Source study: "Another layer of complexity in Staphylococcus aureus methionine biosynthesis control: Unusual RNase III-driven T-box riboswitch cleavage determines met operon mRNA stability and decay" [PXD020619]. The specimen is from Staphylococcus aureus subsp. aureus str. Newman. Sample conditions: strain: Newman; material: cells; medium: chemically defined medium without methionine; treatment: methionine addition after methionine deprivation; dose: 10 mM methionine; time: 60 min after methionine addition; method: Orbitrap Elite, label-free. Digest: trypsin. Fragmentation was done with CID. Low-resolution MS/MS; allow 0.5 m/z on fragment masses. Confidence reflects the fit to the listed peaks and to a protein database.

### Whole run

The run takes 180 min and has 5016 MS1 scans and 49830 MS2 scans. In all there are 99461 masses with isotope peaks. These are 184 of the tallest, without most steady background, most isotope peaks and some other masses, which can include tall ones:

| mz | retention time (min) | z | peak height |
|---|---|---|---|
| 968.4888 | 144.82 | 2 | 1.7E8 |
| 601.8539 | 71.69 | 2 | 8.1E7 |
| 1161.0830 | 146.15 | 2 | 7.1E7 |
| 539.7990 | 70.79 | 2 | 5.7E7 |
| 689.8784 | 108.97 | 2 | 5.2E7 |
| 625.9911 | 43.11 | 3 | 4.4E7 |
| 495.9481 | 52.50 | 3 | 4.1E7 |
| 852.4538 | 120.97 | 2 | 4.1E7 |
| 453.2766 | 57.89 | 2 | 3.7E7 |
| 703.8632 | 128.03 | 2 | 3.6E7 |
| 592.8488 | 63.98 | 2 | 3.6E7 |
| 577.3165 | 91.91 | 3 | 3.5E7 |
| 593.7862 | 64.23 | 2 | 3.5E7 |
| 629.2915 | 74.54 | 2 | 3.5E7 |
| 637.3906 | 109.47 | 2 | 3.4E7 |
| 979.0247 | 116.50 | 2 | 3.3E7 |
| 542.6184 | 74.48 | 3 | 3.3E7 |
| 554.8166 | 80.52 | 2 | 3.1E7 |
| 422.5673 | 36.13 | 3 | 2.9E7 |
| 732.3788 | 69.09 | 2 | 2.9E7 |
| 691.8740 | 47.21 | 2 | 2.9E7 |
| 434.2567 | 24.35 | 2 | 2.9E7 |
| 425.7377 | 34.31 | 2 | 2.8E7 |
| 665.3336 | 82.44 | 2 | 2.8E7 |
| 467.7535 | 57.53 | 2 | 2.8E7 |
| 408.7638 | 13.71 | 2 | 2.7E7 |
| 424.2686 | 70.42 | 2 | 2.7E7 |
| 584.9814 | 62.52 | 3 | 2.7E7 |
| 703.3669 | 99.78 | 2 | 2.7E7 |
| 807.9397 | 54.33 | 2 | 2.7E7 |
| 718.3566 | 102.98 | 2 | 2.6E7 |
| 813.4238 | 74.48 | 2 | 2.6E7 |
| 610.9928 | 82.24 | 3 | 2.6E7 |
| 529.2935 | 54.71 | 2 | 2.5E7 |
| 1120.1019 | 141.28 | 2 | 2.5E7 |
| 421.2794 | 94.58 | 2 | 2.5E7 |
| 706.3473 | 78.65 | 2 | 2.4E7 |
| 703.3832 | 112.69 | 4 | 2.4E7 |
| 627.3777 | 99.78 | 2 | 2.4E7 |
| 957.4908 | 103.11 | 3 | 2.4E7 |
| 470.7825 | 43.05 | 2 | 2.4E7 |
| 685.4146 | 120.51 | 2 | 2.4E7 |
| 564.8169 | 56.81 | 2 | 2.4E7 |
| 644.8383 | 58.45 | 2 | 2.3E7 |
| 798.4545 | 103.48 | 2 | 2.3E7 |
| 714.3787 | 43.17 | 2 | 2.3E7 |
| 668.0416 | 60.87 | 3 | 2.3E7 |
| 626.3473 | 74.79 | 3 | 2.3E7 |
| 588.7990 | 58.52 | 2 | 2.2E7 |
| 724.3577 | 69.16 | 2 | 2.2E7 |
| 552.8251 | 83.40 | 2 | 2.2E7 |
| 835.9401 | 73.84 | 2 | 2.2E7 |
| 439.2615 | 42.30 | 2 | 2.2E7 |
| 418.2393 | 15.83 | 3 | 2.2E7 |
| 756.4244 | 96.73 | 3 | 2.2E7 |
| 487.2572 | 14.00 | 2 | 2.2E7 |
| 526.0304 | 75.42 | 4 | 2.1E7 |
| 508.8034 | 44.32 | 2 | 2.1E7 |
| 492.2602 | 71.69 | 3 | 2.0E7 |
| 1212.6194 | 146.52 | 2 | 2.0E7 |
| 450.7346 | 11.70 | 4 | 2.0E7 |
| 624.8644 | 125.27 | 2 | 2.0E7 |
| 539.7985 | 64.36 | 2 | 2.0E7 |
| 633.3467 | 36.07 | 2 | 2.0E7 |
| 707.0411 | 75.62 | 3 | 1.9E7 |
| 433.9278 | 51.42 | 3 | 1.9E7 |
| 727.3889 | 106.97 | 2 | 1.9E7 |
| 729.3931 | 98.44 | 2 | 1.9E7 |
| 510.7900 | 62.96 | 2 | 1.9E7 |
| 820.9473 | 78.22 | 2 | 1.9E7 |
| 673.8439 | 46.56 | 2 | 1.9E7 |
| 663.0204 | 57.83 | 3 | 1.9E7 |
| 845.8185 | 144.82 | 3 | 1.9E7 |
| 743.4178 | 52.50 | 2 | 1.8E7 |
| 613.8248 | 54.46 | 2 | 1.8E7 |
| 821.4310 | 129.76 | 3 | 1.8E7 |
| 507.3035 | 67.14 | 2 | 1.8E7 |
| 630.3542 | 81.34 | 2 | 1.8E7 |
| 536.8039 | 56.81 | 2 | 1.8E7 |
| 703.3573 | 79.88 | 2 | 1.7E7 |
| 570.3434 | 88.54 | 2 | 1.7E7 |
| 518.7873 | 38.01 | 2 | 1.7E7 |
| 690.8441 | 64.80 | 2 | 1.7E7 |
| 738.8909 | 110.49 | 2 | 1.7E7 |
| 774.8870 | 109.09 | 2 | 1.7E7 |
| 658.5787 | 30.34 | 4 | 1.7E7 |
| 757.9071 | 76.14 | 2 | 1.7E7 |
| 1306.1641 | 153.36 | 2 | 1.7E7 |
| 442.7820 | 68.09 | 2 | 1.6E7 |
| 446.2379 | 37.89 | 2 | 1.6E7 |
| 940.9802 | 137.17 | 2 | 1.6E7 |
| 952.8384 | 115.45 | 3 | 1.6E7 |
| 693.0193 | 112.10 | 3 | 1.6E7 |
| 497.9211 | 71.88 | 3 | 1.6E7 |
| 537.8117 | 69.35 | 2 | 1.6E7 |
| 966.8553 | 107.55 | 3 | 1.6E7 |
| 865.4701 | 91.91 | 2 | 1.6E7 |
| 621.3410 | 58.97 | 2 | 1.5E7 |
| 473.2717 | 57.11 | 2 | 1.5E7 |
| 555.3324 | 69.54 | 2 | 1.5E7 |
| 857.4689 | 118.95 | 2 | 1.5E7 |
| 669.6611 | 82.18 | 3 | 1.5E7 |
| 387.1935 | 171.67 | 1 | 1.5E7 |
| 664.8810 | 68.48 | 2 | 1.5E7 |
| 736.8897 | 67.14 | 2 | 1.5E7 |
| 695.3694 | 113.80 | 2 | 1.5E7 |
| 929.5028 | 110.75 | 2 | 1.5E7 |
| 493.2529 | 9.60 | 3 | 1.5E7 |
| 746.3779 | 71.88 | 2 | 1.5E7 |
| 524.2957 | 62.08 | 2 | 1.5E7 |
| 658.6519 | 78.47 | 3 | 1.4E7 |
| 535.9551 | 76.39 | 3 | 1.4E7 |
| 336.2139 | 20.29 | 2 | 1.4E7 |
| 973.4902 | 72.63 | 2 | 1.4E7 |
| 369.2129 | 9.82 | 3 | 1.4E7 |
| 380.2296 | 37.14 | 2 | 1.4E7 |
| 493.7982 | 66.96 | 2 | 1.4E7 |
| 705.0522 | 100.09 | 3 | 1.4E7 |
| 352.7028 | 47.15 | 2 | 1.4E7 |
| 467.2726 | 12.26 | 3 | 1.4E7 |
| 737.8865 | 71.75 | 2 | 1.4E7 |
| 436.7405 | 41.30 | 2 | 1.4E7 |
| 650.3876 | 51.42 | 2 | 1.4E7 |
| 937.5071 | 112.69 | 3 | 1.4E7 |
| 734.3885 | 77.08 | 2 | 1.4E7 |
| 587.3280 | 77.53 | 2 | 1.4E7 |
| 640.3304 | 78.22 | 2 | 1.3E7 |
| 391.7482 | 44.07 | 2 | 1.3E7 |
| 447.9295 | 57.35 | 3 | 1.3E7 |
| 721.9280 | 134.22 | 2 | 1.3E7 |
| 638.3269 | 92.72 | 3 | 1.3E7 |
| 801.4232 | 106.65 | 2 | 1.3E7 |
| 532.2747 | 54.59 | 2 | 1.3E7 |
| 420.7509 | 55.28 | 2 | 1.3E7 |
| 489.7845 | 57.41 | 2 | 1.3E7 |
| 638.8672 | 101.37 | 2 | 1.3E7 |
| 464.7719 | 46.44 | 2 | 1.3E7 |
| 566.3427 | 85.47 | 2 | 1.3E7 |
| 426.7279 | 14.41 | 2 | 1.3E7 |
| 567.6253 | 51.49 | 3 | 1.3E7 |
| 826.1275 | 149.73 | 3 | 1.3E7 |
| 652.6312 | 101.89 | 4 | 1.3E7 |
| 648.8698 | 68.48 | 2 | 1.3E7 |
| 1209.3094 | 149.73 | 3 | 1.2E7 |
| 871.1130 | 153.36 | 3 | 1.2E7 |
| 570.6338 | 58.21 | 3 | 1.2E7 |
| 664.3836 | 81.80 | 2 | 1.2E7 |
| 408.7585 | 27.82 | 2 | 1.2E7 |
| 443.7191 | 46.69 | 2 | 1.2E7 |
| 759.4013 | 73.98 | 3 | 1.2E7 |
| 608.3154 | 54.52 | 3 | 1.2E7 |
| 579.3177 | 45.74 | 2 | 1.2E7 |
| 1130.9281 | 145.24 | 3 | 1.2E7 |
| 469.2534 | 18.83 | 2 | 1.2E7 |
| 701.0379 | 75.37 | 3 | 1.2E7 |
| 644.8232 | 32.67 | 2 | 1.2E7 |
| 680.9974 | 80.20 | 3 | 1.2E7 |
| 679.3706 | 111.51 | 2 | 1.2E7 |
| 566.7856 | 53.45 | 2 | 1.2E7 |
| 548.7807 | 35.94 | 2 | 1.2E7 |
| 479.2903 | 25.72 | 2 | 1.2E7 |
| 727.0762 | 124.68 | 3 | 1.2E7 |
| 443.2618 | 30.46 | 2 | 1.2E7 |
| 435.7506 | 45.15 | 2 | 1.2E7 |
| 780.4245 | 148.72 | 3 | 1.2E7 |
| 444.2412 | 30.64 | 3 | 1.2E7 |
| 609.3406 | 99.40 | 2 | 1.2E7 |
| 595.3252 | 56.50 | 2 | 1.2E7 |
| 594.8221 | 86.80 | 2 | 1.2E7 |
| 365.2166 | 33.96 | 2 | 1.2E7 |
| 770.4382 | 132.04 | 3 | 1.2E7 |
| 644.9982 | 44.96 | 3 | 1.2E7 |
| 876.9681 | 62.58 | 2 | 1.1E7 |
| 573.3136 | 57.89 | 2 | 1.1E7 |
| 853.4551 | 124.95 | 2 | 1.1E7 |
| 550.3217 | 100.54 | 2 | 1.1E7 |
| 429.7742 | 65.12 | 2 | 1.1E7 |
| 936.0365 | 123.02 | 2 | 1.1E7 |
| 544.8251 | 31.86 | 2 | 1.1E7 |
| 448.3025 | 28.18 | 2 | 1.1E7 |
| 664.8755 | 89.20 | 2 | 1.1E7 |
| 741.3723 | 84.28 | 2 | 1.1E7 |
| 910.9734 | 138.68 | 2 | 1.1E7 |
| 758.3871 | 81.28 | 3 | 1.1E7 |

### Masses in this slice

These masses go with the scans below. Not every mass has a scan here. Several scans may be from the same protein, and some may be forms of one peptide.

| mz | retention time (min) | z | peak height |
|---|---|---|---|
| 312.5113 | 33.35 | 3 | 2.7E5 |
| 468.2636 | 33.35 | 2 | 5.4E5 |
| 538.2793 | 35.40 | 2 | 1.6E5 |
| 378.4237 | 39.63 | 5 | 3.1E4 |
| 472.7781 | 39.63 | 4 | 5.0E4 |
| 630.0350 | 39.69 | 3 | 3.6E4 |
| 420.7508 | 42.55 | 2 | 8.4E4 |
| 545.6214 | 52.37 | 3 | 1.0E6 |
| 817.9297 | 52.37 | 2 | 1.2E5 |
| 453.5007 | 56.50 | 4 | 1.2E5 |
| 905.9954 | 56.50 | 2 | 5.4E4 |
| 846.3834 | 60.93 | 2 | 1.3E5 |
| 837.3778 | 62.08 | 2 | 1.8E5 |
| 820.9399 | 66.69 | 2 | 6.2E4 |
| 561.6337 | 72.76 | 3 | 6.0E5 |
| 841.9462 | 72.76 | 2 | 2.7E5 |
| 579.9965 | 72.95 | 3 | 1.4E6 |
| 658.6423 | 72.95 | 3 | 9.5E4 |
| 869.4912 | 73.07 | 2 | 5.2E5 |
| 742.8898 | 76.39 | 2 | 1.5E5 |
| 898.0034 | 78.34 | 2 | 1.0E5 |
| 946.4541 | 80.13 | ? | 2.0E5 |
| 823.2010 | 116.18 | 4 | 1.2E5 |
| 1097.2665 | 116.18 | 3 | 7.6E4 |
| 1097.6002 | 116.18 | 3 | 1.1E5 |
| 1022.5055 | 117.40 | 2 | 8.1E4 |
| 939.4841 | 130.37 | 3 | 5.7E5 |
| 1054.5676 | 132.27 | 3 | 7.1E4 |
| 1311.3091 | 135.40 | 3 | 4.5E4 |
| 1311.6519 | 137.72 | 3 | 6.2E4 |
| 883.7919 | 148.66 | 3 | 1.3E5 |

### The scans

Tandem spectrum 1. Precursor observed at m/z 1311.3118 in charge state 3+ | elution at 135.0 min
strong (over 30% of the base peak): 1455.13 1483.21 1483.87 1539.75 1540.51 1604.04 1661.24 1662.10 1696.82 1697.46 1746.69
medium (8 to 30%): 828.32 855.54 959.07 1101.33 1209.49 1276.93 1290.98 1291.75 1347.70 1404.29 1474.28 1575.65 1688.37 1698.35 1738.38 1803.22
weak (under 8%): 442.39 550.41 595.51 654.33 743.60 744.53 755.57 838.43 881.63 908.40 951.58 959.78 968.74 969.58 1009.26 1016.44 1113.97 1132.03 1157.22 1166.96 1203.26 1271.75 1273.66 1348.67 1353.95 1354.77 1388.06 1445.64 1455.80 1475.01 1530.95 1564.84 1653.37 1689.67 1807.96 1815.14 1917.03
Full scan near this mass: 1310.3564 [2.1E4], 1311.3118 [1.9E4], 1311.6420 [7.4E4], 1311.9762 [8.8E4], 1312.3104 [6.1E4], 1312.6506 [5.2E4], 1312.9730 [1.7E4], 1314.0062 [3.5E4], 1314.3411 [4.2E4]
First choice: DNVLVADGAIGTILYSEGLDTC(cam)PEAYNLSHPDKVER
Est. probability: 0.90
Source protein: 5-methyltetrahydrofolate-homocysteine methyltransferase (metH, A0A0H3KAS5)
Peaks accounted for:
442.39: b4
743.60: y6
828.32: y14(2+)
838.43: b9-17
855.54: b9
968.74: b10
1009.26: b20(2+)
1101.33: y19(2+)
1209.49: y21(2+)
1290.98: y22(2+)
1661.24: y30(2+)

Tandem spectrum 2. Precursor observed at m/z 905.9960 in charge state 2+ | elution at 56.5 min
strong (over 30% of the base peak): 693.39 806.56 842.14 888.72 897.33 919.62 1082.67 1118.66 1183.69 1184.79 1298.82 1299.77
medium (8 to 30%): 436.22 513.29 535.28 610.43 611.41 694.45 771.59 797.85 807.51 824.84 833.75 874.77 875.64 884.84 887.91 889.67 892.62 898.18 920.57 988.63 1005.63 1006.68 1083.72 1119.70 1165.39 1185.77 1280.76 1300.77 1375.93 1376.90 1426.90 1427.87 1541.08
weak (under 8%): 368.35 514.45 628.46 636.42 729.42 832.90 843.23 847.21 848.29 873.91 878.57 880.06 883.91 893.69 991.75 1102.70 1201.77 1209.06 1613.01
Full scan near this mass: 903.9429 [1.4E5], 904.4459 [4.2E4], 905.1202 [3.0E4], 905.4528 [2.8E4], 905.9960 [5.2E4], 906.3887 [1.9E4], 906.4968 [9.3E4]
First choice: KAANKDTYILGTVGGFR
Est. probability: 0.99
Source protein: 5-methyltetrahydrofolate-homocysteine methyltransferase (metH, A0A0H3KAS5)
Peaks accounted for:
368.35: b4-17
436.22: y4
513.29: b5
514.45: b5 isotope
535.28: y5
610.43: b6-18
628.46: b6
636.42: y6
693.39: y7
694.45: y7 isotope
729.42: b7
806.56: y8
807.51: y8 isotope
842.14: y16(2+)
892.62: b8
893.69: b8 isotope
897.33: p-18(2+)
919.62: y9
920.57: y9 isotope
988.63: b9-17
1005.63: b9
1006.68: b9 isotope
1082.67: y10
1083.72: y10 isotope
1118.66: b10
1119.70: b10 isotope
1183.69: y11
1184.79: y11 isotope
1280.76: y12-18
1298.82: y12
1299.77: y12 isotope
1375.93: b13
1376.90: b13 isotope
1426.90: y13
1427.87: y13 isotope
1541.08: y14

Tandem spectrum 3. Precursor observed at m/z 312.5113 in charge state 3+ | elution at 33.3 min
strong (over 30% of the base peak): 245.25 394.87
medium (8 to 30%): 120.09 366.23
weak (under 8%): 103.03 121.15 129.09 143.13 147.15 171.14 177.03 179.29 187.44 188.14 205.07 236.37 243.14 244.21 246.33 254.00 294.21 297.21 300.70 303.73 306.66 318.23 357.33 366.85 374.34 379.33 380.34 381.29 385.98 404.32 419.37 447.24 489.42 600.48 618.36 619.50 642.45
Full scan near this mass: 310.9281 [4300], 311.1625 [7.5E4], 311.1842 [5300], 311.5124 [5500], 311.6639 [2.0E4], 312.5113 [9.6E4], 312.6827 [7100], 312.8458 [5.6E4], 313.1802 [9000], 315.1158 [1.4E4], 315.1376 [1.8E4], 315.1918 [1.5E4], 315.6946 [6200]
First choice: FGLEDKVK
Est. probability: 0.99
Source protein: 5-methyltetrahydrofolate-homocysteine methyltransferase (metH, A0A0H3KAS5)
Peaks accounted for:
120.09: F immonium
177.03: a2
205.07: b2
245.25: y4(2+)
300.70: y5-18(2+)
366.23: y6(2+)
394.87: y7(2+)
447.24: b4
489.42: y4
618.36: y5
619.50: y5 isotope

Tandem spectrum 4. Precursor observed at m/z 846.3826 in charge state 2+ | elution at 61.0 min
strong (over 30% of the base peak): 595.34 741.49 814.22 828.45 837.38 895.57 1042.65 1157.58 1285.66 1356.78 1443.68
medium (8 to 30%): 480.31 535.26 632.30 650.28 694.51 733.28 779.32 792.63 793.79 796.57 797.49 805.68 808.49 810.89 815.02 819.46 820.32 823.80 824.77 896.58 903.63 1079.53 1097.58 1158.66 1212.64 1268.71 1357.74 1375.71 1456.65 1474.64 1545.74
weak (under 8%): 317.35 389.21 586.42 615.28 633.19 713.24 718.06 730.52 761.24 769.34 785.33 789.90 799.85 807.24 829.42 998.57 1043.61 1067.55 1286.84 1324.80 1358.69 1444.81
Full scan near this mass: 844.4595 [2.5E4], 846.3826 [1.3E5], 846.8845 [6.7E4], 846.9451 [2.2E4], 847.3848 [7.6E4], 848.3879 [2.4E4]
First choice: M(ox)TSAQDFSNVDYVAK
Est. probability: 0.99
Source protein: Haloacid dehalogenase-like hydrolase (NWMN_2221, A0A0H3KIF3)
Peaks accounted for:
317.35: y3
389.21: b4-18
480.31: y4
535.26: b5
595.34: y5
632.30: b6-18
650.28: b6
694.51: y6
769.34: a7
779.32: b7-18
808.49: y7
837.38: p-18(2+)
895.57: y8
896.58: y8 isotope
998.57: b9
1042.65: y9
1043.61: y9 isotope
1079.53: b10-18
1097.58: b10
1157.58: y10
1158.66: y10 isotope
1212.64: b11
1268.71: y11-17
1285.66: y11
1286.84: y11 isotope
1356.78: y12
1357.74: y12 isotope
1375.71: b12
1443.68: y13
1444.81: y13 isotope
1456.65: b13-18
1474.64: b13
1545.74: b14

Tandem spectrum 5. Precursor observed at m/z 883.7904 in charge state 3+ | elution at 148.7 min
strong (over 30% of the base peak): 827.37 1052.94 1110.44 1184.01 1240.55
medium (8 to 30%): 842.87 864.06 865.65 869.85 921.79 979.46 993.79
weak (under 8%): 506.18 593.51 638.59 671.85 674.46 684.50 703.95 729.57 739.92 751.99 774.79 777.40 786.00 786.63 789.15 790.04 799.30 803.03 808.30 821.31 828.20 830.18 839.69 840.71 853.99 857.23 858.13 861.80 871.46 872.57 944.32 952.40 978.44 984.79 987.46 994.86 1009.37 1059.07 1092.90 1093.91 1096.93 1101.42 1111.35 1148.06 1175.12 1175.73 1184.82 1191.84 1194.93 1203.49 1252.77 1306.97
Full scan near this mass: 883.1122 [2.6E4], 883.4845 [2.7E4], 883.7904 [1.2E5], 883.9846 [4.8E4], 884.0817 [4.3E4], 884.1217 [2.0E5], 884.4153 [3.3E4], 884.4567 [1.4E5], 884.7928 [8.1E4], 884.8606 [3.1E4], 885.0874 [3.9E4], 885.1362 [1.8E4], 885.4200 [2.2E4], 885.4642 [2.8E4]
First choice: AVIFDFDGTIIDTEQHLFNVINK
Est. probability: 0.99
Source protein: Haloacid dehalogenase-like hydrolase (NWMN_2221, A0A0H3KIF3)
Peaks accounted for:
671.85: y11(2+)
786.00: y13(2+)
808.30: b7
827.37: y21(3+)
842.87: y14(2+)
865.65: b8
921.79: y16(2+)
979.46: y17(2+)
1052.94: y18(2+)
1110.44: y19(2+)
1184.01: y20(2+)
1240.55: y21(2+)

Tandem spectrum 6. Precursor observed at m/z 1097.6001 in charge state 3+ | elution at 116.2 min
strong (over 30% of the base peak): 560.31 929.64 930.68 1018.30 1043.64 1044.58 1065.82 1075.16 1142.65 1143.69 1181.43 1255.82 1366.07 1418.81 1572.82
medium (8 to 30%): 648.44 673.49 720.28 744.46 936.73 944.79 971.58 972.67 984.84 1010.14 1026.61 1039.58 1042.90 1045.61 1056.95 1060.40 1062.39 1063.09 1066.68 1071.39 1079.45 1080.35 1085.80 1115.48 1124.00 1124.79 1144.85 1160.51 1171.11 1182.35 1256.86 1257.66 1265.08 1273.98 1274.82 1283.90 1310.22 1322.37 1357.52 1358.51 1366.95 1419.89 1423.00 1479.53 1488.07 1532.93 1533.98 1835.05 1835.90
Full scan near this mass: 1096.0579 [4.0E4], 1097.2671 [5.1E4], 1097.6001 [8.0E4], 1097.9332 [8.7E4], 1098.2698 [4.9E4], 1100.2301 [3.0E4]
First choice: KKYDIPIIAQLTASNTNYLVNGQAINEGLK with an M+1 precursor
Est. probability: 0.25
Alternatives: KKYDIPIIAQLTASNTNYLVN(deam)GQAINEGLK - 0.20; KKYDIPIIAQLTASNTN(deam)YLVNGQAINEGLK - 0.20; KKYDIPIIAQLTASN(deam)TNYLVNGQAINEGLK - 0.10; something else - 0.25
Source protein: 5-methyltetrahydrofolate-homocysteine methyltransferase (metH, A0A0H3KAS5), if the peptide is right
Peaks accounted for, taking the likeliest candidate:
560.31: y5
648.44: b5
673.49: y6
744.46: y7
929.64: y9
930.68: y9 isotope
936.73: b17(2+)
971.58: b8
972.67: b8 isotope
1018.30: b18(2+)
1026.61: y10-17
1043.64: y10
1044.58: y10 isotope
1065.82: b19-18(2+)
1124.79: y21(2+)
1142.65: y11
1143.69: y11 isotope
1160.51: y22(2+)
1181.43: b21(2+)
1255.82: y12
1256.86: y12 isotope
1273.98: b23(2+)
1283.90: b11
1366.07: b25(2+)
1418.81: y13
1419.89: y13 isotope
1423.00: b26(2+)
1532.93: y14
1533.98: y14 isotope
1572.82: b29(2+)
1835.05: y17
1835.90: y17 isotope

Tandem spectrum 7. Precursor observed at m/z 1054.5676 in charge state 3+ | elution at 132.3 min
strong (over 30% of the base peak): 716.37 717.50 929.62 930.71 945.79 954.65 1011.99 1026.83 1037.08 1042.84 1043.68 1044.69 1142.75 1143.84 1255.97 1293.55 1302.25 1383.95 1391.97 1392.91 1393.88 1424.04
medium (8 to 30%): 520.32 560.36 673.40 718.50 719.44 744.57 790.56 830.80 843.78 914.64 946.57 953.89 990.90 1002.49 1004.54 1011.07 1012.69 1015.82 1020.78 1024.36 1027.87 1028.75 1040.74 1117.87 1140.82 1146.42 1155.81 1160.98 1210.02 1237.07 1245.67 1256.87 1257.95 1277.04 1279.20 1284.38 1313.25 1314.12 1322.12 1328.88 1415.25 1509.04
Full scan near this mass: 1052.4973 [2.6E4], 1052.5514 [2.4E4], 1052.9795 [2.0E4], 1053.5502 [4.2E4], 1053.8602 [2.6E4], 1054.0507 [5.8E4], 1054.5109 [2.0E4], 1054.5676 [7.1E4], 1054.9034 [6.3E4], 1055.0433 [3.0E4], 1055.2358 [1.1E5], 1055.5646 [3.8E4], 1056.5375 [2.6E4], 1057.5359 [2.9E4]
First choice: KYDIPIIAQLTASNTNYLVNGQAINEGLK
Est. probability: 0.99
Source protein: 5-methyltetrahydrofolate-homocysteine methyltransferase (metH, A0A0H3KAS5)
Peaks accounted for:
520.32: b4
560.36: y5
673.40: y6
744.57: y7
914.64: b8
929.62: y9
930.71: y9 isotope
953.89: y18(2+) or b17(2+)
1042.84: b9
1043.68: y10
1044.69: y10 isotope
1142.75: y11
1155.81: b10
1210.02: b22(2+)
1255.97: y12
1322.12: y25(2+)

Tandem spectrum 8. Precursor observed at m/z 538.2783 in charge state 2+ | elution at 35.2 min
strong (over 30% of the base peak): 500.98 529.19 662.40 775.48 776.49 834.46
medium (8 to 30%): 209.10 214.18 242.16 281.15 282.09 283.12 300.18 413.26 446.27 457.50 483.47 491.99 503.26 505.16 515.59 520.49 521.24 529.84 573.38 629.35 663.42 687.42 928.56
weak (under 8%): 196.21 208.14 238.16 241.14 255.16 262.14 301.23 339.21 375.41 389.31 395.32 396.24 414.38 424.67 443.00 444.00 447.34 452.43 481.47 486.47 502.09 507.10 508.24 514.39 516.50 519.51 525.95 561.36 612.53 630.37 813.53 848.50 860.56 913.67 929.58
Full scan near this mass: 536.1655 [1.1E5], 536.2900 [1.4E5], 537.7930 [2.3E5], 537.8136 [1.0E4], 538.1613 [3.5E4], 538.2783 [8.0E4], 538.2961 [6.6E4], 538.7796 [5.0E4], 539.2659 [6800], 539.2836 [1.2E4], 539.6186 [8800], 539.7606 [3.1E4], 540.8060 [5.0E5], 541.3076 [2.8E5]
First choice: (cam)-ALFNPSQNK
Est. probability: 0.55
Alternatives: something else - 0.45
Source protein: 5-methyltetrahydrofolate-homocysteine methyltransferase (metH, A0A0H3KAS5), if the peptide is right
Peaks accounted for:
214.18: a2
242.16: b2
503.26: b4
529.19: p-18(2+)
573.38: y5
687.42: y6 or b6
834.46: y7

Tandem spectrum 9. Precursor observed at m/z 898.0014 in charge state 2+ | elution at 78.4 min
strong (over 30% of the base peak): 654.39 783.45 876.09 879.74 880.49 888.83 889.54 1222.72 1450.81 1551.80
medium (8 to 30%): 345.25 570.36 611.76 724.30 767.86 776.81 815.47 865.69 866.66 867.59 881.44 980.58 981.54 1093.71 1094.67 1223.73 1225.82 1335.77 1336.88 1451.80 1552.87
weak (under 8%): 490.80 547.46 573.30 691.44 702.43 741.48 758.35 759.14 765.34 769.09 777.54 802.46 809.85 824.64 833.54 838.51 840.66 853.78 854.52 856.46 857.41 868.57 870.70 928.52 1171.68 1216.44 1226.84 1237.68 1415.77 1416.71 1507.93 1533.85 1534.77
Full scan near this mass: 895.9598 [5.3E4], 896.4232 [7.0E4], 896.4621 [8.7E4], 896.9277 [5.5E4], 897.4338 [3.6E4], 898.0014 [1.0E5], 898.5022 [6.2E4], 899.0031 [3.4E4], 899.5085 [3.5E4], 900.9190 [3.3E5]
First choice: (cam)-VQERPTVIIELDTPK
Est. probability: 0.55
Alternatives: VQE(cam)RPTVIIELDTPK - 0.10; something else - 0.35
Localization is not certain.
Source protein: 5-methyltetrahydrofolate-homocysteine methyltransferase (metH, A0A0H3KAS5), if the peptide is right
Peaks accounted for, taking the likeliest candidate:
345.25: y3
490.80: b8(2+)
570.36: b4
573.30: y5
691.44: y12(2+)
702.43: y6
815.47: y7
867.59: b7
868.57: b7 isotope
888.83: p-18(2+)
928.52: y8
980.58: b8
981.54: b8 isotope
1093.71: b9
1094.67: b9 isotope
1222.72: b10
1223.73: b10 isotope
1225.82: y11
1226.84: y11 isotope
1335.77: b11
1336.88: b11 isotope
1450.81: b12
1451.80: b12 isotope
1533.85: b13-18
1551.80: b13
1552.87: b13 isotope

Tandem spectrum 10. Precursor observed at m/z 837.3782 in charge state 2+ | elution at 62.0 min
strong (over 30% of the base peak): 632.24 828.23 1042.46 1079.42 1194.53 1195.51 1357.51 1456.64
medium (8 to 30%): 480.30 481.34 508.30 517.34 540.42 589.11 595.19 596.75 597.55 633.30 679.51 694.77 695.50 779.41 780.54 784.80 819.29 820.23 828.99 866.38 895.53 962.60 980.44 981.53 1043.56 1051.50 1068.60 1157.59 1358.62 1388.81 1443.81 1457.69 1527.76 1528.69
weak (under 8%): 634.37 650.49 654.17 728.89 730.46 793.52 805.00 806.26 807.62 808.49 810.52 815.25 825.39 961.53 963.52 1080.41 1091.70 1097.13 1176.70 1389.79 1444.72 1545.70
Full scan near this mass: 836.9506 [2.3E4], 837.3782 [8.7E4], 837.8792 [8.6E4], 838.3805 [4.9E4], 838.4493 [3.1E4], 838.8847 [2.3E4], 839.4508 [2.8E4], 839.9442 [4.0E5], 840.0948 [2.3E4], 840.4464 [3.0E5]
Relative to scan 4, this peptide measures about 18.01 Da lighter. Shared peaks include scan 4's y4, y5, y7, y8, y9, y10 and y13. Moved by the same mass: scan 4's b5 to 517.34, b6 to 632.24, b9 to 980.44, b10 to 1079.42, b11 to 1194.53.
First choice: M(ox)T(-h2o)SAQDFSNVDYVAK
Est. probability: 0.60
Alternatives: M(ox)TS(-h2o)AQDFSNVDYVAK - 0.20; something else - 0.20
Localization is not certain.
Source protein: Haloacid dehalogenase-like hydrolase (NWMN_2221, A0A0H3KIF3)
Peaks accounted for, taking the likeliest candidate:
480.30: y4
517.34: b5
595.19: y5
632.24: b6
633.30: b6 isotope
779.41: b7
780.54: b7 isotope
808.49: y7
828.23: p-18(2+)
866.38: b8
895.53: y8
980.44: b9
981.53: b9 isotope
1042.46: y9
1043.56: y9 isotope
1051.50: a10
1079.42: b10
1080.41: b10 isotope
1157.59: y10
1176.70: b11-18
1194.53: b11
1195.51: b11 isotope
1357.51: b12
1358.62: b12 isotope
1443.81: y13
1444.72: y13 isotope
1456.64: b13
1457.69: b13 isotope
1527.76: b14
1528.69: b14 isotope

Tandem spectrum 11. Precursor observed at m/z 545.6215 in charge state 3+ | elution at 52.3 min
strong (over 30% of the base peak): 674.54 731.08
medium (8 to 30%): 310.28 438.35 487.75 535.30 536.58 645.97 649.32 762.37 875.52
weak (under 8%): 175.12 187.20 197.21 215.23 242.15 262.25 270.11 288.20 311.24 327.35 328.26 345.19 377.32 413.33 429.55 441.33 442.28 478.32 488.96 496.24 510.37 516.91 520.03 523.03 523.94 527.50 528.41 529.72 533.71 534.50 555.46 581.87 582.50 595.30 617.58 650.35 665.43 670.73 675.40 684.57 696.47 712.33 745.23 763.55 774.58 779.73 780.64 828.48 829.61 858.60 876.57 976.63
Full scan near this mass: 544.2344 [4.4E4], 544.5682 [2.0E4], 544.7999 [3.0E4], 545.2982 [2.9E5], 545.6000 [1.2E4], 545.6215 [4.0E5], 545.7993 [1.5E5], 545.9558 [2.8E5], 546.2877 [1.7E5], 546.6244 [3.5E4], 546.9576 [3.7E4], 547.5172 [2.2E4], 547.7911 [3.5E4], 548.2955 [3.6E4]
First choice: SSIGGAATDLHDHLIK
Est. probability: 0.99
Source protein: Haloacid dehalogenase-like hydrolase (NWMN_2221, A0A0H3KIF3)
Peaks accounted for:
270.11: b3-18
438.35: y7(2+)
487.75: y14(3+)
581.87: y10(2+)
617.58: y11(2+)
645.97: y12(2+)
674.54: y13(2+)
731.08: y14(2+)
762.37: y6
763.55: y6 isotope
875.52: y7
876.57: y7 isotope

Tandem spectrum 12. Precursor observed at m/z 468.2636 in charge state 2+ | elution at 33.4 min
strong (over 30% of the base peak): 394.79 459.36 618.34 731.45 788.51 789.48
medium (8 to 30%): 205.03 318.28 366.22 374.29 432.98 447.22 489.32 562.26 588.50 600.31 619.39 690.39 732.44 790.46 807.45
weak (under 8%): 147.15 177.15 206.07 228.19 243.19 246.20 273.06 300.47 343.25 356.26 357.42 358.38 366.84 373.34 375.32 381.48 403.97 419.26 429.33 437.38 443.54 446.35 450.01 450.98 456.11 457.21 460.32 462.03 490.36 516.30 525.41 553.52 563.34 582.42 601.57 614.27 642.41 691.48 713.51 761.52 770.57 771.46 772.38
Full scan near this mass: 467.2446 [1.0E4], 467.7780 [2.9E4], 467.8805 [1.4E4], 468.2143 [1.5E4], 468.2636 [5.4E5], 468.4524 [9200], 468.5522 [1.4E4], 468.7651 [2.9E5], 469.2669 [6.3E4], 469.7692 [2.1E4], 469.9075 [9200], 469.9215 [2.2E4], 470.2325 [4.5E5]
Same neutral mass as scan 3, at another charge and at about the same time. The peaks in common include scan 3's b2, b4, y4, y5, y6(2+) and y7(2+).
First choice: FGLEDKVK
Est. probability: 0.99
Source protein: 5-methyltetrahydrofolate-homocysteine methyltransferase (metH, A0A0H3KAS5)
Peaks accounted for:
147.15: y1
177.15: a2
205.03: b2
228.19: y2-18
246.20: y2
318.28: b3
356.26: y3-18
366.22: y6(2+)
374.29: y3
375.32: y3 isotope
394.79: y7(2+)
419.26: a4
447.22: b4
459.36: p-18(2+)
489.32: y4
490.36: y4 isotope
562.26: b5
563.34: b5 isotope
600.31: y5-18
618.34: y5
619.39: y5 isotope
690.39: b6
691.48: b6 isotope
713.51: y6-18
731.45: y6
732.44: y6 isotope
788.51: y7
789.48: b7
790.46: b7 isotope

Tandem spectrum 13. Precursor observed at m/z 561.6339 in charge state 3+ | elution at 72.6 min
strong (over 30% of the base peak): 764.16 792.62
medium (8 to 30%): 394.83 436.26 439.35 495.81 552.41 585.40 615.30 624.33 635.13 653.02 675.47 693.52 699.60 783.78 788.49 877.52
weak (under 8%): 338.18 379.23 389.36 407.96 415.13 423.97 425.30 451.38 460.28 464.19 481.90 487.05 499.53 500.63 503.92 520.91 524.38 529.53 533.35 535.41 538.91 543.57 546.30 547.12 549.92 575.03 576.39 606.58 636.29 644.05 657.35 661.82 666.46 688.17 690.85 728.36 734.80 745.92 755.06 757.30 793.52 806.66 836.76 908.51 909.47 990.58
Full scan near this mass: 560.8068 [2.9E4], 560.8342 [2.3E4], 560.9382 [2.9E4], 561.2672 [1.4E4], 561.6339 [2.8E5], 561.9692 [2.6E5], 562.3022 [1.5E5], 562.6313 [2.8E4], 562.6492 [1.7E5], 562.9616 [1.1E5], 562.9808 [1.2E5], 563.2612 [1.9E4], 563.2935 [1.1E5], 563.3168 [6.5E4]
Compared with scan 2, the neutral mass is about 128.10 Da lighter. Recurring here: that scan's y4, y5 and y7. Moved by the same mass: that scan's b8 to 764.16 (b7 here), b9 to 877.52 (b8 here), b10 to 990.58 (b9 here).
First choice: AANKDTYILGTVGGFR
Est. probability: 0.99
Source protein: 5-methyltetrahydrofolate-homocysteine methyltransferase (metH, A0A0H3KAS5)
Peaks accounted for:
379.23: y3
394.83: y8-18(2+)
436.26: y4
439.35: b8(2+)
495.81: b9(2+)
535.41: y5
615.30: b12-18(2+)
624.33: b12(2+)
653.02: b13(2+)
675.47: y7-18
693.52: y7
764.16: b7
788.49: y8-18
877.52: b8
990.58: b9

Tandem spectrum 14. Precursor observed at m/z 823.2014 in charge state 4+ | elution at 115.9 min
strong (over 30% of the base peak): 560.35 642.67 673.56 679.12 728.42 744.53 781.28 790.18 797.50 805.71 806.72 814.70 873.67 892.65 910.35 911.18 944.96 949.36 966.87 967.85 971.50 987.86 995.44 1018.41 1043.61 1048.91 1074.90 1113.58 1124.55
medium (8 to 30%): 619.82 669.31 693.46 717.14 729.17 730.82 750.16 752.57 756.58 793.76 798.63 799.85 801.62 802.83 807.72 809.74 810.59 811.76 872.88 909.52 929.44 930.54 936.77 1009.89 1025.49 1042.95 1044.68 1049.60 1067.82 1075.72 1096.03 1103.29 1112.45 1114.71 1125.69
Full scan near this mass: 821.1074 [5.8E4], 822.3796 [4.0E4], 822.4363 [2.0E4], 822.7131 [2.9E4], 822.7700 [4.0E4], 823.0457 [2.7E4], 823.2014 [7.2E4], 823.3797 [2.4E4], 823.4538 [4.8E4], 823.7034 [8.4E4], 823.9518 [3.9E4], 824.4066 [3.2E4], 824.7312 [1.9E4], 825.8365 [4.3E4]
Against scan 7, this peptide measures about 128.10 Da heavier. The peaks in common include scan 7's y5, y6, y7, y9 and y10.
First choice: KKYDIPIIAQLTASNTNYLVNGQAINEGLK
Est. probability: 0.90
Source protein: 5-methyltetrahydrofolate-homocysteine methyltransferase (metH, A0A0H3KAS5)
Peaks accounted for:
560.35: y5
642.67: b11(2+)
673.56: y6
744.53: y7
929.44: y9
936.77: b17(2+)
971.50: b8
1018.41: b18(2+)
1043.61: y10
1044.68: y10 isotope
1074.90: b19(2+)
1124.55: y21(2+) or b20(2+)

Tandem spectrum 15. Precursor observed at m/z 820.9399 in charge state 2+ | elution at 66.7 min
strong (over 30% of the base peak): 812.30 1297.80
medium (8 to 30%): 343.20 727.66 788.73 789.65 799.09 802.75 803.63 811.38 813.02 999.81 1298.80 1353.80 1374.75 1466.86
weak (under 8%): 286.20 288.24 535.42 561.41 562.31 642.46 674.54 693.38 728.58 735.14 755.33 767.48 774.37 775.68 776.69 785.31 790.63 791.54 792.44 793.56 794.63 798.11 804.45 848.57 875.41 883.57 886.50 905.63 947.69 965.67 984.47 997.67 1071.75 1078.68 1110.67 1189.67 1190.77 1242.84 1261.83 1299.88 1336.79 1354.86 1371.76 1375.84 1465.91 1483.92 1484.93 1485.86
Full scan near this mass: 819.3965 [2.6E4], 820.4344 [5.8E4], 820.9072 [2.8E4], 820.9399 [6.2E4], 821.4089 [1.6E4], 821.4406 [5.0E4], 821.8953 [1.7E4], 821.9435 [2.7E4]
First choice: RIENELQNLNELR
Est. probability: 0.99
Source protein: Uncharacterized protein (NWMN_0414, A0A0H3K716)
Peaks accounted for:
288.24: y2
642.46: b5
755.33: b6
812.30: p-18(2+)
883.57: b7
886.50: y7
997.67: b8
999.81: y8
1242.84: y10
1336.79: b11-17
1353.80: b11
1371.76: y11
1466.86: b12
1484.93: y12
1485.86: y12 isotope

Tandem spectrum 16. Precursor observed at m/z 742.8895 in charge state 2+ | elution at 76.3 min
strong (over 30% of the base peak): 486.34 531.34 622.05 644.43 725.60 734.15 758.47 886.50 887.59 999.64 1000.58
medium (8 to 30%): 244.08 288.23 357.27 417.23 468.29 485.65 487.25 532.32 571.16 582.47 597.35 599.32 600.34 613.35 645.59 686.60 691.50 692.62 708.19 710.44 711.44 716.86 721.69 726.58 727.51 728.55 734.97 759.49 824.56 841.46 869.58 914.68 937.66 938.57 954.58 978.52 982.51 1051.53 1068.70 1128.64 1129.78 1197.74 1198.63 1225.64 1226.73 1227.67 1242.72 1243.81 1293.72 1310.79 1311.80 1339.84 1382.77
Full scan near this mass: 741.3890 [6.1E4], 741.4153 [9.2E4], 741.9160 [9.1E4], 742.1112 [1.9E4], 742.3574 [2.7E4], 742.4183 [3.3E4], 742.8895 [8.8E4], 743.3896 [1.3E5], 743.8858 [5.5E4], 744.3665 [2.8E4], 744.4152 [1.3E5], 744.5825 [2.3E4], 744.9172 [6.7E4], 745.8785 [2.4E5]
Against scan 15, this peptide measures about 156.10 Da lighter. The peaks in common include scan 15's y2, y7, y8 and y10. Shifted by that mass: that scan's b5 to 486.34 (b4 here), b6 to 599.32 (b5 here), b7 to 727.51 (b6 here), b8 to 841.46 (b7 here), b11 to 1197.74 (b10 here).
First choice: IENELQNLNELR
Est. probability: 0.99
Source protein: Uncharacterized protein (NWMN_0414, A0A0H3K716)
Peaks accounted for:
288.23: y2
357.27: b3
417.23: y3
468.29: b4-18
486.34: b4
487.25: b4 isotope
531.34: y4
532.32: y4 isotope
599.32: b5
600.34: b5 isotope
622.05: y10(2+)
644.43: y5
645.59: y5 isotope
686.60: y11(2+)
710.44: b6-17
711.44: b6-17 isotope
727.51: b6
728.55: b6 isotope
734.15: p-18(2+)
758.47: y6
759.49: y6 isotope
841.46: b7
886.50: y7
887.59: y7 isotope
954.58: b8
999.64: y8
1000.58: y8 isotope
1051.53: b9-17
1068.70: b9
1128.64: y9
1129.78: y9 isotope
1197.74: b10
1198.63: b10 isotope
1225.64: y10-17
1242.72: y10
1243.81: y10 isotope
1293.72: b11-17
1310.79: b11
1311.80: b11 isotope

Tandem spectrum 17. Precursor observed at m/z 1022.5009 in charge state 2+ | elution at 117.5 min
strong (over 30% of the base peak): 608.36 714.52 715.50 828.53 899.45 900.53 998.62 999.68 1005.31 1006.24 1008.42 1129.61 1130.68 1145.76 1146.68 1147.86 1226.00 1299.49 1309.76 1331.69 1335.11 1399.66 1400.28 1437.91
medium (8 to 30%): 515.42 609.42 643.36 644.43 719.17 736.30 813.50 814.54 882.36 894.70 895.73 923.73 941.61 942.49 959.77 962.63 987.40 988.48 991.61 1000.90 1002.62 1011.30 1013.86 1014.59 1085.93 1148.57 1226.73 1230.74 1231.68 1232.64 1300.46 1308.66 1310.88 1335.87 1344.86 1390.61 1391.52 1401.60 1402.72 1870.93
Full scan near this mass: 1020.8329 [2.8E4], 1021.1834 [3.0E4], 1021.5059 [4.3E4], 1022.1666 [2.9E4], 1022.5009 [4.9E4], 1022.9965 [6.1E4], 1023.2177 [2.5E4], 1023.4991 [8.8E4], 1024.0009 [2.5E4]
First choice: (cam)-YSDNAQYFGQVAQNLIR
Est. probability: 0.65
Alternatives: something else - 0.35
Source protein: 5-methyltetrahydrofolate-homocysteine methyltransferase (metH, A0A0H3KAS5), if the peptide is right
Peaks accounted for:
515.42: y4
608.36: b5
609.42: b5 isotope
643.36: y5
714.52: y6
719.17: y12(2+)
736.30: b6
813.50: y7
882.36: b7-17
899.45: b7
941.61: y8
998.62: y9
1013.86: p-18(2+)
1145.76: y10
1231.68: b10
1232.64: b10 isotope
1308.66: y11
1401.60: b12
1402.72: b12 isotope

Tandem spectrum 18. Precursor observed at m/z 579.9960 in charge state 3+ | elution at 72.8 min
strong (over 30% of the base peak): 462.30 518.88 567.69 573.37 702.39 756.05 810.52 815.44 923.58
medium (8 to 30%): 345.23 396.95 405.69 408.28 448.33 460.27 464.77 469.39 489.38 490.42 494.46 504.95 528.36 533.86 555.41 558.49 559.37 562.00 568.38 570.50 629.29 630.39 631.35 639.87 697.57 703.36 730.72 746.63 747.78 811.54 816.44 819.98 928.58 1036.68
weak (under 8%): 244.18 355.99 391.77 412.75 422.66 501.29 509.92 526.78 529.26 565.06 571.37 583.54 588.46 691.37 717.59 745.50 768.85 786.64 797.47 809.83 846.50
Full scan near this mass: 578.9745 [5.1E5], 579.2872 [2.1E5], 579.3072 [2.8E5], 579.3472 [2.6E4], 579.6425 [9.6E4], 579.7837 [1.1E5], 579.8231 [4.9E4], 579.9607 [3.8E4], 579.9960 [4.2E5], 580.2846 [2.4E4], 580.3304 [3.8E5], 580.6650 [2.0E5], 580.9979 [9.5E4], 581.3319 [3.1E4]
First choice: VQERPTVIIELDTPK
Est. probability: 0.99
Source protein: 5-methyltetrahydrofolate-homocysteine methyltransferase (metH, A0A0H3KAS5)
Peaks accounted for:
244.18: y2
345.23: y3
396.95: b7-18(2+)
405.69: b7(2+)
408.28: y7(2+)
460.27: y4
462.30: b8(2+)
464.77: y8(2+)
509.92: b9-18(2+)
518.88: b9(2+)
565.06: y10(2+)
573.37: y5
583.54: b10(2+)
639.87: b11(2+)
691.37: y12(2+)
697.57: b12(2+)
702.39: y6
703.36: y6 isotope
756.05: y13(2+)
797.47: y7-18
810.52: b7
811.54: b7 isotope
815.44: y7
816.44: y7 isotope
819.98: y14(2+)
923.58: b8
928.58: y8
1036.68: b9

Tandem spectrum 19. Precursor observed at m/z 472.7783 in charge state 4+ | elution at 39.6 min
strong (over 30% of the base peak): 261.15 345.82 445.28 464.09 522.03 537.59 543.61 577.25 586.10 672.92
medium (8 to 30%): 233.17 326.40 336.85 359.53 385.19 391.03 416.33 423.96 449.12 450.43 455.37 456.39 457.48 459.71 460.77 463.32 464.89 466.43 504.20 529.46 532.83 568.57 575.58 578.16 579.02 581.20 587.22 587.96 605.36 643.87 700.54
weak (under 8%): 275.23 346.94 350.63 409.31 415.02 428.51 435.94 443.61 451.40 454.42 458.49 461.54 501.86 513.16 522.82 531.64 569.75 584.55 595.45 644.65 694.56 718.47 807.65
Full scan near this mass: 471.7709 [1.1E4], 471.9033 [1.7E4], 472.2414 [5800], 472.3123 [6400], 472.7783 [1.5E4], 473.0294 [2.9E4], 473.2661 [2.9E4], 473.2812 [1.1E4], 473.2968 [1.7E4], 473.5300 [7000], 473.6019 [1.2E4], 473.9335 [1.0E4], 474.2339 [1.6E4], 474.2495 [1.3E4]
First choice: FIKESIQTLKPVNDKK
Est. probability: 0.99
Source protein: 5-methyltetrahydrofolate-homocysteine methyltransferase (metH, A0A0H3KAS5)
Peaks accounted for:
233.17: a2
261.15: b2
275.23: y2
423.96: b7(2+)
504.20: y4
522.03: y9(2+)
543.61: y14(3+)
586.10: y10(2+)
605.36: b5
643.87: b11(2+)
700.54: y6
718.47: b6
807.65: b14(2+)

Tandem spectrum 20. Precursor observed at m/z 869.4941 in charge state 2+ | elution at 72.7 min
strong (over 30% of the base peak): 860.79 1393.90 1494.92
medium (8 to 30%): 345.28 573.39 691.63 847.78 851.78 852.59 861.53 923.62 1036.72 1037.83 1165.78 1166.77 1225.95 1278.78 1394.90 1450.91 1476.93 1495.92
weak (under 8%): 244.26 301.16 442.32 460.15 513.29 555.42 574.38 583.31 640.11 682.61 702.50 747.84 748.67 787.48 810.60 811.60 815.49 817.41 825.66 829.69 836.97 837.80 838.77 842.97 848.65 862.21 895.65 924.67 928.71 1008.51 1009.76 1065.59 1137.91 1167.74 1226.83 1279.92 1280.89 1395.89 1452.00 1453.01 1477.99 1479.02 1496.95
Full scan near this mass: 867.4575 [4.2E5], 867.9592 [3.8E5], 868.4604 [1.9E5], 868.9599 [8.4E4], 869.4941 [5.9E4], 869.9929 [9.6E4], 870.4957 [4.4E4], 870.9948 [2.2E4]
The same neutral mass as scan 18, in a different charge state and at about the same time. Recurring here: that scan's b9, y2, y3, y5, y6, y7, y8 and y12(2+).
First choice: VQERPTVIIELDTPK
Est. probability: 0.99
Source protein: 5-methyltetrahydrofolate-homocysteine methyltransferase (metH, A0A0H3KAS5)
Peaks accounted for:
244.26: y2
345.28: y3
442.32: y4-18
513.29: b4
555.42: y5-18
573.39: y5
574.38: y5 isotope
691.63: y12(2+)
702.50: y6
810.60: b7
811.60: b7 isotope
815.49: y7
860.79: p-18(2+)
895.65: a8
923.62: b8
924.67: b8 isotope
928.71: y8
1009.76: y9-18
1036.72: b9
1037.83: b9 isotope
1165.78: b10
1166.77: b10 isotope
1225.95: y11
1226.83: y11 isotope
1278.78: b11
1279.92: b11 isotope
1393.90: b12
1394.90: b12 isotope
1476.93: b13-18
1494.92: b13
1495.92: b13 isotope

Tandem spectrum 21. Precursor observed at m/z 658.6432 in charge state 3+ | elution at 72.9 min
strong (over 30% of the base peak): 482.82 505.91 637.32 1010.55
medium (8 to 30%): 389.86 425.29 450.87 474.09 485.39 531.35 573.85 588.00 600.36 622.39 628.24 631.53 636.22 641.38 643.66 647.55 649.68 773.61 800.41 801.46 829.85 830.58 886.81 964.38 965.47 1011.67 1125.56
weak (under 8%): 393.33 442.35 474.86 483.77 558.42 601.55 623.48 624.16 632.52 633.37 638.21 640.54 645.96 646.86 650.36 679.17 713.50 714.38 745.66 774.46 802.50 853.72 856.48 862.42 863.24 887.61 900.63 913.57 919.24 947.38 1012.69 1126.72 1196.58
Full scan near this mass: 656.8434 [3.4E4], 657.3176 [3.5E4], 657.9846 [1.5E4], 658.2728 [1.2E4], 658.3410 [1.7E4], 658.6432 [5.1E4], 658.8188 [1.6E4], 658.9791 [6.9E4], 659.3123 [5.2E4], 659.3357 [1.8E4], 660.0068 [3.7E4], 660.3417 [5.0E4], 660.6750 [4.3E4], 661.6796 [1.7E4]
First choice: HLEM(ox)HNADPISIDFYR
Est. probability: 0.99
Source protein: Haloacid dehalogenase-like hydrolase (NWMN_2221, A0A0H3KIF3)
Peaks accounted for:
389.86: b6(2+)
425.29: b7(2+)
482.82: b8(2+)
485.39: y3
505.91: y8(2+)
531.35: b9(2+)
588.00: b10(2+)
600.36: y4
601.55: y4 isotope
622.39: b11-18(2+)
631.53: b11(2+)
646.86: y11-18(2+)
713.50: y5
800.41: y6
801.46: y6 isotope
862.42: y14(2+)
900.63: b15(2+)
913.57: y7
947.38: b8-17
964.38: b8
965.47: b8 isotope
1010.55: y8
1011.67: y8 isotope
1125.56: y9
1126.72: y9 isotope
1196.58: y10

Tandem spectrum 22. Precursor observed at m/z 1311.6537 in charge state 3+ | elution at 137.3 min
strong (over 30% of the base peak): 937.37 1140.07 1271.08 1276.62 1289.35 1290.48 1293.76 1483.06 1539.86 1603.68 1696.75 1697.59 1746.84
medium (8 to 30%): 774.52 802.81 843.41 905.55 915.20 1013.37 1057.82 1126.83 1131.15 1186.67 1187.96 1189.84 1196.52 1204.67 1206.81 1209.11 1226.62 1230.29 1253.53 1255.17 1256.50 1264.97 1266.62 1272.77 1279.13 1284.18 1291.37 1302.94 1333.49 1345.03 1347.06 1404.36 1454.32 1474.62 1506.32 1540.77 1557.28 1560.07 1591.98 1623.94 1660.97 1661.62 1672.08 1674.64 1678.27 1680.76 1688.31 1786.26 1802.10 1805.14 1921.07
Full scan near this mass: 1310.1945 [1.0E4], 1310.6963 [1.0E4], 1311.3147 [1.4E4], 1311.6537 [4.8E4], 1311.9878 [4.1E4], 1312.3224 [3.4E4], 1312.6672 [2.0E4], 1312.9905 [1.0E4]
First choice: DNVLVADGAIGTILYSEGLDTC(cam)PEAYNLSHPDKVER with an M+1 precursor
Est. probability: 0.80
Alternatives: something else - 0.20
Source protein: 5-methyltetrahydrofolate-homocysteine methyltransferase (metH, A0A0H3KAS5), if the peptide is right
Peaks accounted for:
1187.96: b23(2+)
1209.11: y21(2+)
1253.53: b35(3+)
1279.13: b25-18(2+)
1290.48: y22(2+)
1347.06: y23(2+)
1454.32: y25(2+)
1483.06: y26(2+) or b28(2+)
1603.68: y29(2+)
1660.97: y30(2+)
1696.75: y31(2+)

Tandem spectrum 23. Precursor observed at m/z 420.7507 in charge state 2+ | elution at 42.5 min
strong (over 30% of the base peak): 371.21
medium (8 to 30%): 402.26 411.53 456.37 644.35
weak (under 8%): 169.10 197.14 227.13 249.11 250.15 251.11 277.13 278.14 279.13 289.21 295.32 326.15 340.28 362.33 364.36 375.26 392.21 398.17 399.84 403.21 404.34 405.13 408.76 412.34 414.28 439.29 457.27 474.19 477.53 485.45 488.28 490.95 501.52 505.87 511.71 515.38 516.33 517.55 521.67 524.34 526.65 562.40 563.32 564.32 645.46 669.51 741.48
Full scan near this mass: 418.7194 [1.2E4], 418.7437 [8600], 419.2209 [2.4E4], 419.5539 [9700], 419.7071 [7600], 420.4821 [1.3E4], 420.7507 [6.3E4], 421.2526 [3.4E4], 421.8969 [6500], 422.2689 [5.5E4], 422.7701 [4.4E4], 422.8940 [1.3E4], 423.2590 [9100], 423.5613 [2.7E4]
First choice: VPEILNR
Est. probability: 0.99
Source protein: N-(2-amino-2-carboxyethyl)-L-glutamate synthase (sbnA, A6QDA0)
Peaks accounted for:
169.10: a2
197.14: b2
289.21: y2
326.15: b3
371.21: y6(2+)
402.26: y3
403.21: y3 isotope
411.53: p-18(2+)
439.29: b4
515.38: y4
516.33: y4 isotope
644.35: y5
645.46: y5 isotope
741.48: y6

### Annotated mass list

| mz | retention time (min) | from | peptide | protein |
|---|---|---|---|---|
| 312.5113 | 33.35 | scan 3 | FGLEDKVK | metH |
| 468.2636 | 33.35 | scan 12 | FGLEDKVK | metH |
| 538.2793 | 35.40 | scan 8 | (cam)-ALFNPSQNK (uncertain) | metH, if the peptide is right |
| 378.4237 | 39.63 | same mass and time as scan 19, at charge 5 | FIKESIQTLKPVNDKK | metH |
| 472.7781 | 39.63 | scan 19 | FIKESIQTLKPVNDKK | metH |
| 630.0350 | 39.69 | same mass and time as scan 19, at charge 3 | FIKESIQTLKPVNDKK | metH |
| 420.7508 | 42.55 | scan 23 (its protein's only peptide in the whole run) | VPEILNR | sbnA (rests on one peptide) |
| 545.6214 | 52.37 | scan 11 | SSIGGAATDLHDHLIK | Haloacid dehalogenase-like hydrolase (A0A0H3KIF3) |
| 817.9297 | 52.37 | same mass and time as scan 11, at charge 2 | SSIGGAATDLHDHLIK | Haloacid dehalogenase-like hydrolase (A0A0H3KIF3) |
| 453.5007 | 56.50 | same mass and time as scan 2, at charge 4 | KAANKDTYILGTVGGFR | metH |
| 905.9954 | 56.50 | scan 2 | KAANKDTYILGTVGGFR | metH |
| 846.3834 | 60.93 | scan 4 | M(ox)TSAQDFSNVDYVAK | Haloacid dehalogenase-like hydrolase (A0A0H3KIF3) |
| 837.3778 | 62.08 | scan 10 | M(ox)T(-h2o)SAQDFSNVDYVAK (site uncertain) | Haloacid dehalogenase-like hydrolase (A0A0H3KIF3) |
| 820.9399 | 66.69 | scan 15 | RIENELQNLNELR | Uncharacterized protein (A0A0H3K716) |
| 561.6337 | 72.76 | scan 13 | AANKDTYILGTVGGFR | metH |
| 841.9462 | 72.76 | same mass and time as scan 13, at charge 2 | AANKDTYILGTVGGFR | metH |
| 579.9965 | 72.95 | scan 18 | VQERPTVIIELDTPK | metH |
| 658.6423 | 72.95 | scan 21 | HLEM(ox)HNADPISIDFYR | Haloacid dehalogenase-like hydrolase (A0A0H3KIF3) |
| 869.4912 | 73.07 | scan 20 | VQERPTVIIELDTPK | metH |
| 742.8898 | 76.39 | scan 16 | IENELQNLNELR | Uncharacterized protein (A0A0H3K716) |
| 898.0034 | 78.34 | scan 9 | (cam)-VQERPTVIIELDTPK (uncertain) | metH, if the peptide is right |
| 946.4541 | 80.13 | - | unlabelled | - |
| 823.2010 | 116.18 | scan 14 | KKYDIPIIAQLTASNTNYLVNGQAINEGLK | metH |
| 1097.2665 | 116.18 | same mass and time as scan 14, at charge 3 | KKYDIPIIAQLTASNTNYLVNGQAINEGLK | metH |
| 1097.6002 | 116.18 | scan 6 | KKYDIPIIAQLTASNTNYLVNGQAINEGLK with an M+1 precursor (only a guess) | metH, if the peptide is right |
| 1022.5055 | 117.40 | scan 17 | (cam)-YSDNAQYFGQVAQNLIR (uncertain) | metH, if the peptide is right |
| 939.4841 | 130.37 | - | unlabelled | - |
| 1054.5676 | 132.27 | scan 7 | KYDIPIIAQLTASNTNYLVNGQAINEGLK | metH |
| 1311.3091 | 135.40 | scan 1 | DNVLVADGAIGTILYSEGLDTC(cam)PEAYNLSHPDKVER | metH |
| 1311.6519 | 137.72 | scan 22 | DNVLVADGAIGTILYSEGLDTC(cam)PEAYNLSHPDKVER with an M+1 precursor (uncertain) | metH, if the peptide is right |
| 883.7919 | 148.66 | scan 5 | AVIFDFDGTIIDTEQHLFNVINK | Haloacid dehalogenase-like hydrolase (A0A0H3KIF3) |

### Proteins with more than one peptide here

- Scans 1, 2, 3, 7, 12, 13, 14, 18, 19 and 20: 8 peptides of 5-methyltetrahydrofolate-homocysteine methyltransferase (metH, A0A0H3KAS5). These scans cover residues 10-45, 73-80, 92-108, 159-188, 277-292 and 317-331 of its 613 residues. Scans 6, 8, 9, 17 and 22 may belong here too.
- Scans 4, 5, 10, 11 and 21: 4 peptides of Haloacid dehalogenase-like hydrolase (NWMN_2221, A0A0H3KIF3). These scans cover residues 4-58 and 183-197 of its 211 residues.
- Scans 15 and 16: 2 peptides of Uncharacterized protein (NWMN_0414, A0A0H3K716). These scans cover residues 22-34 of its 107 residues.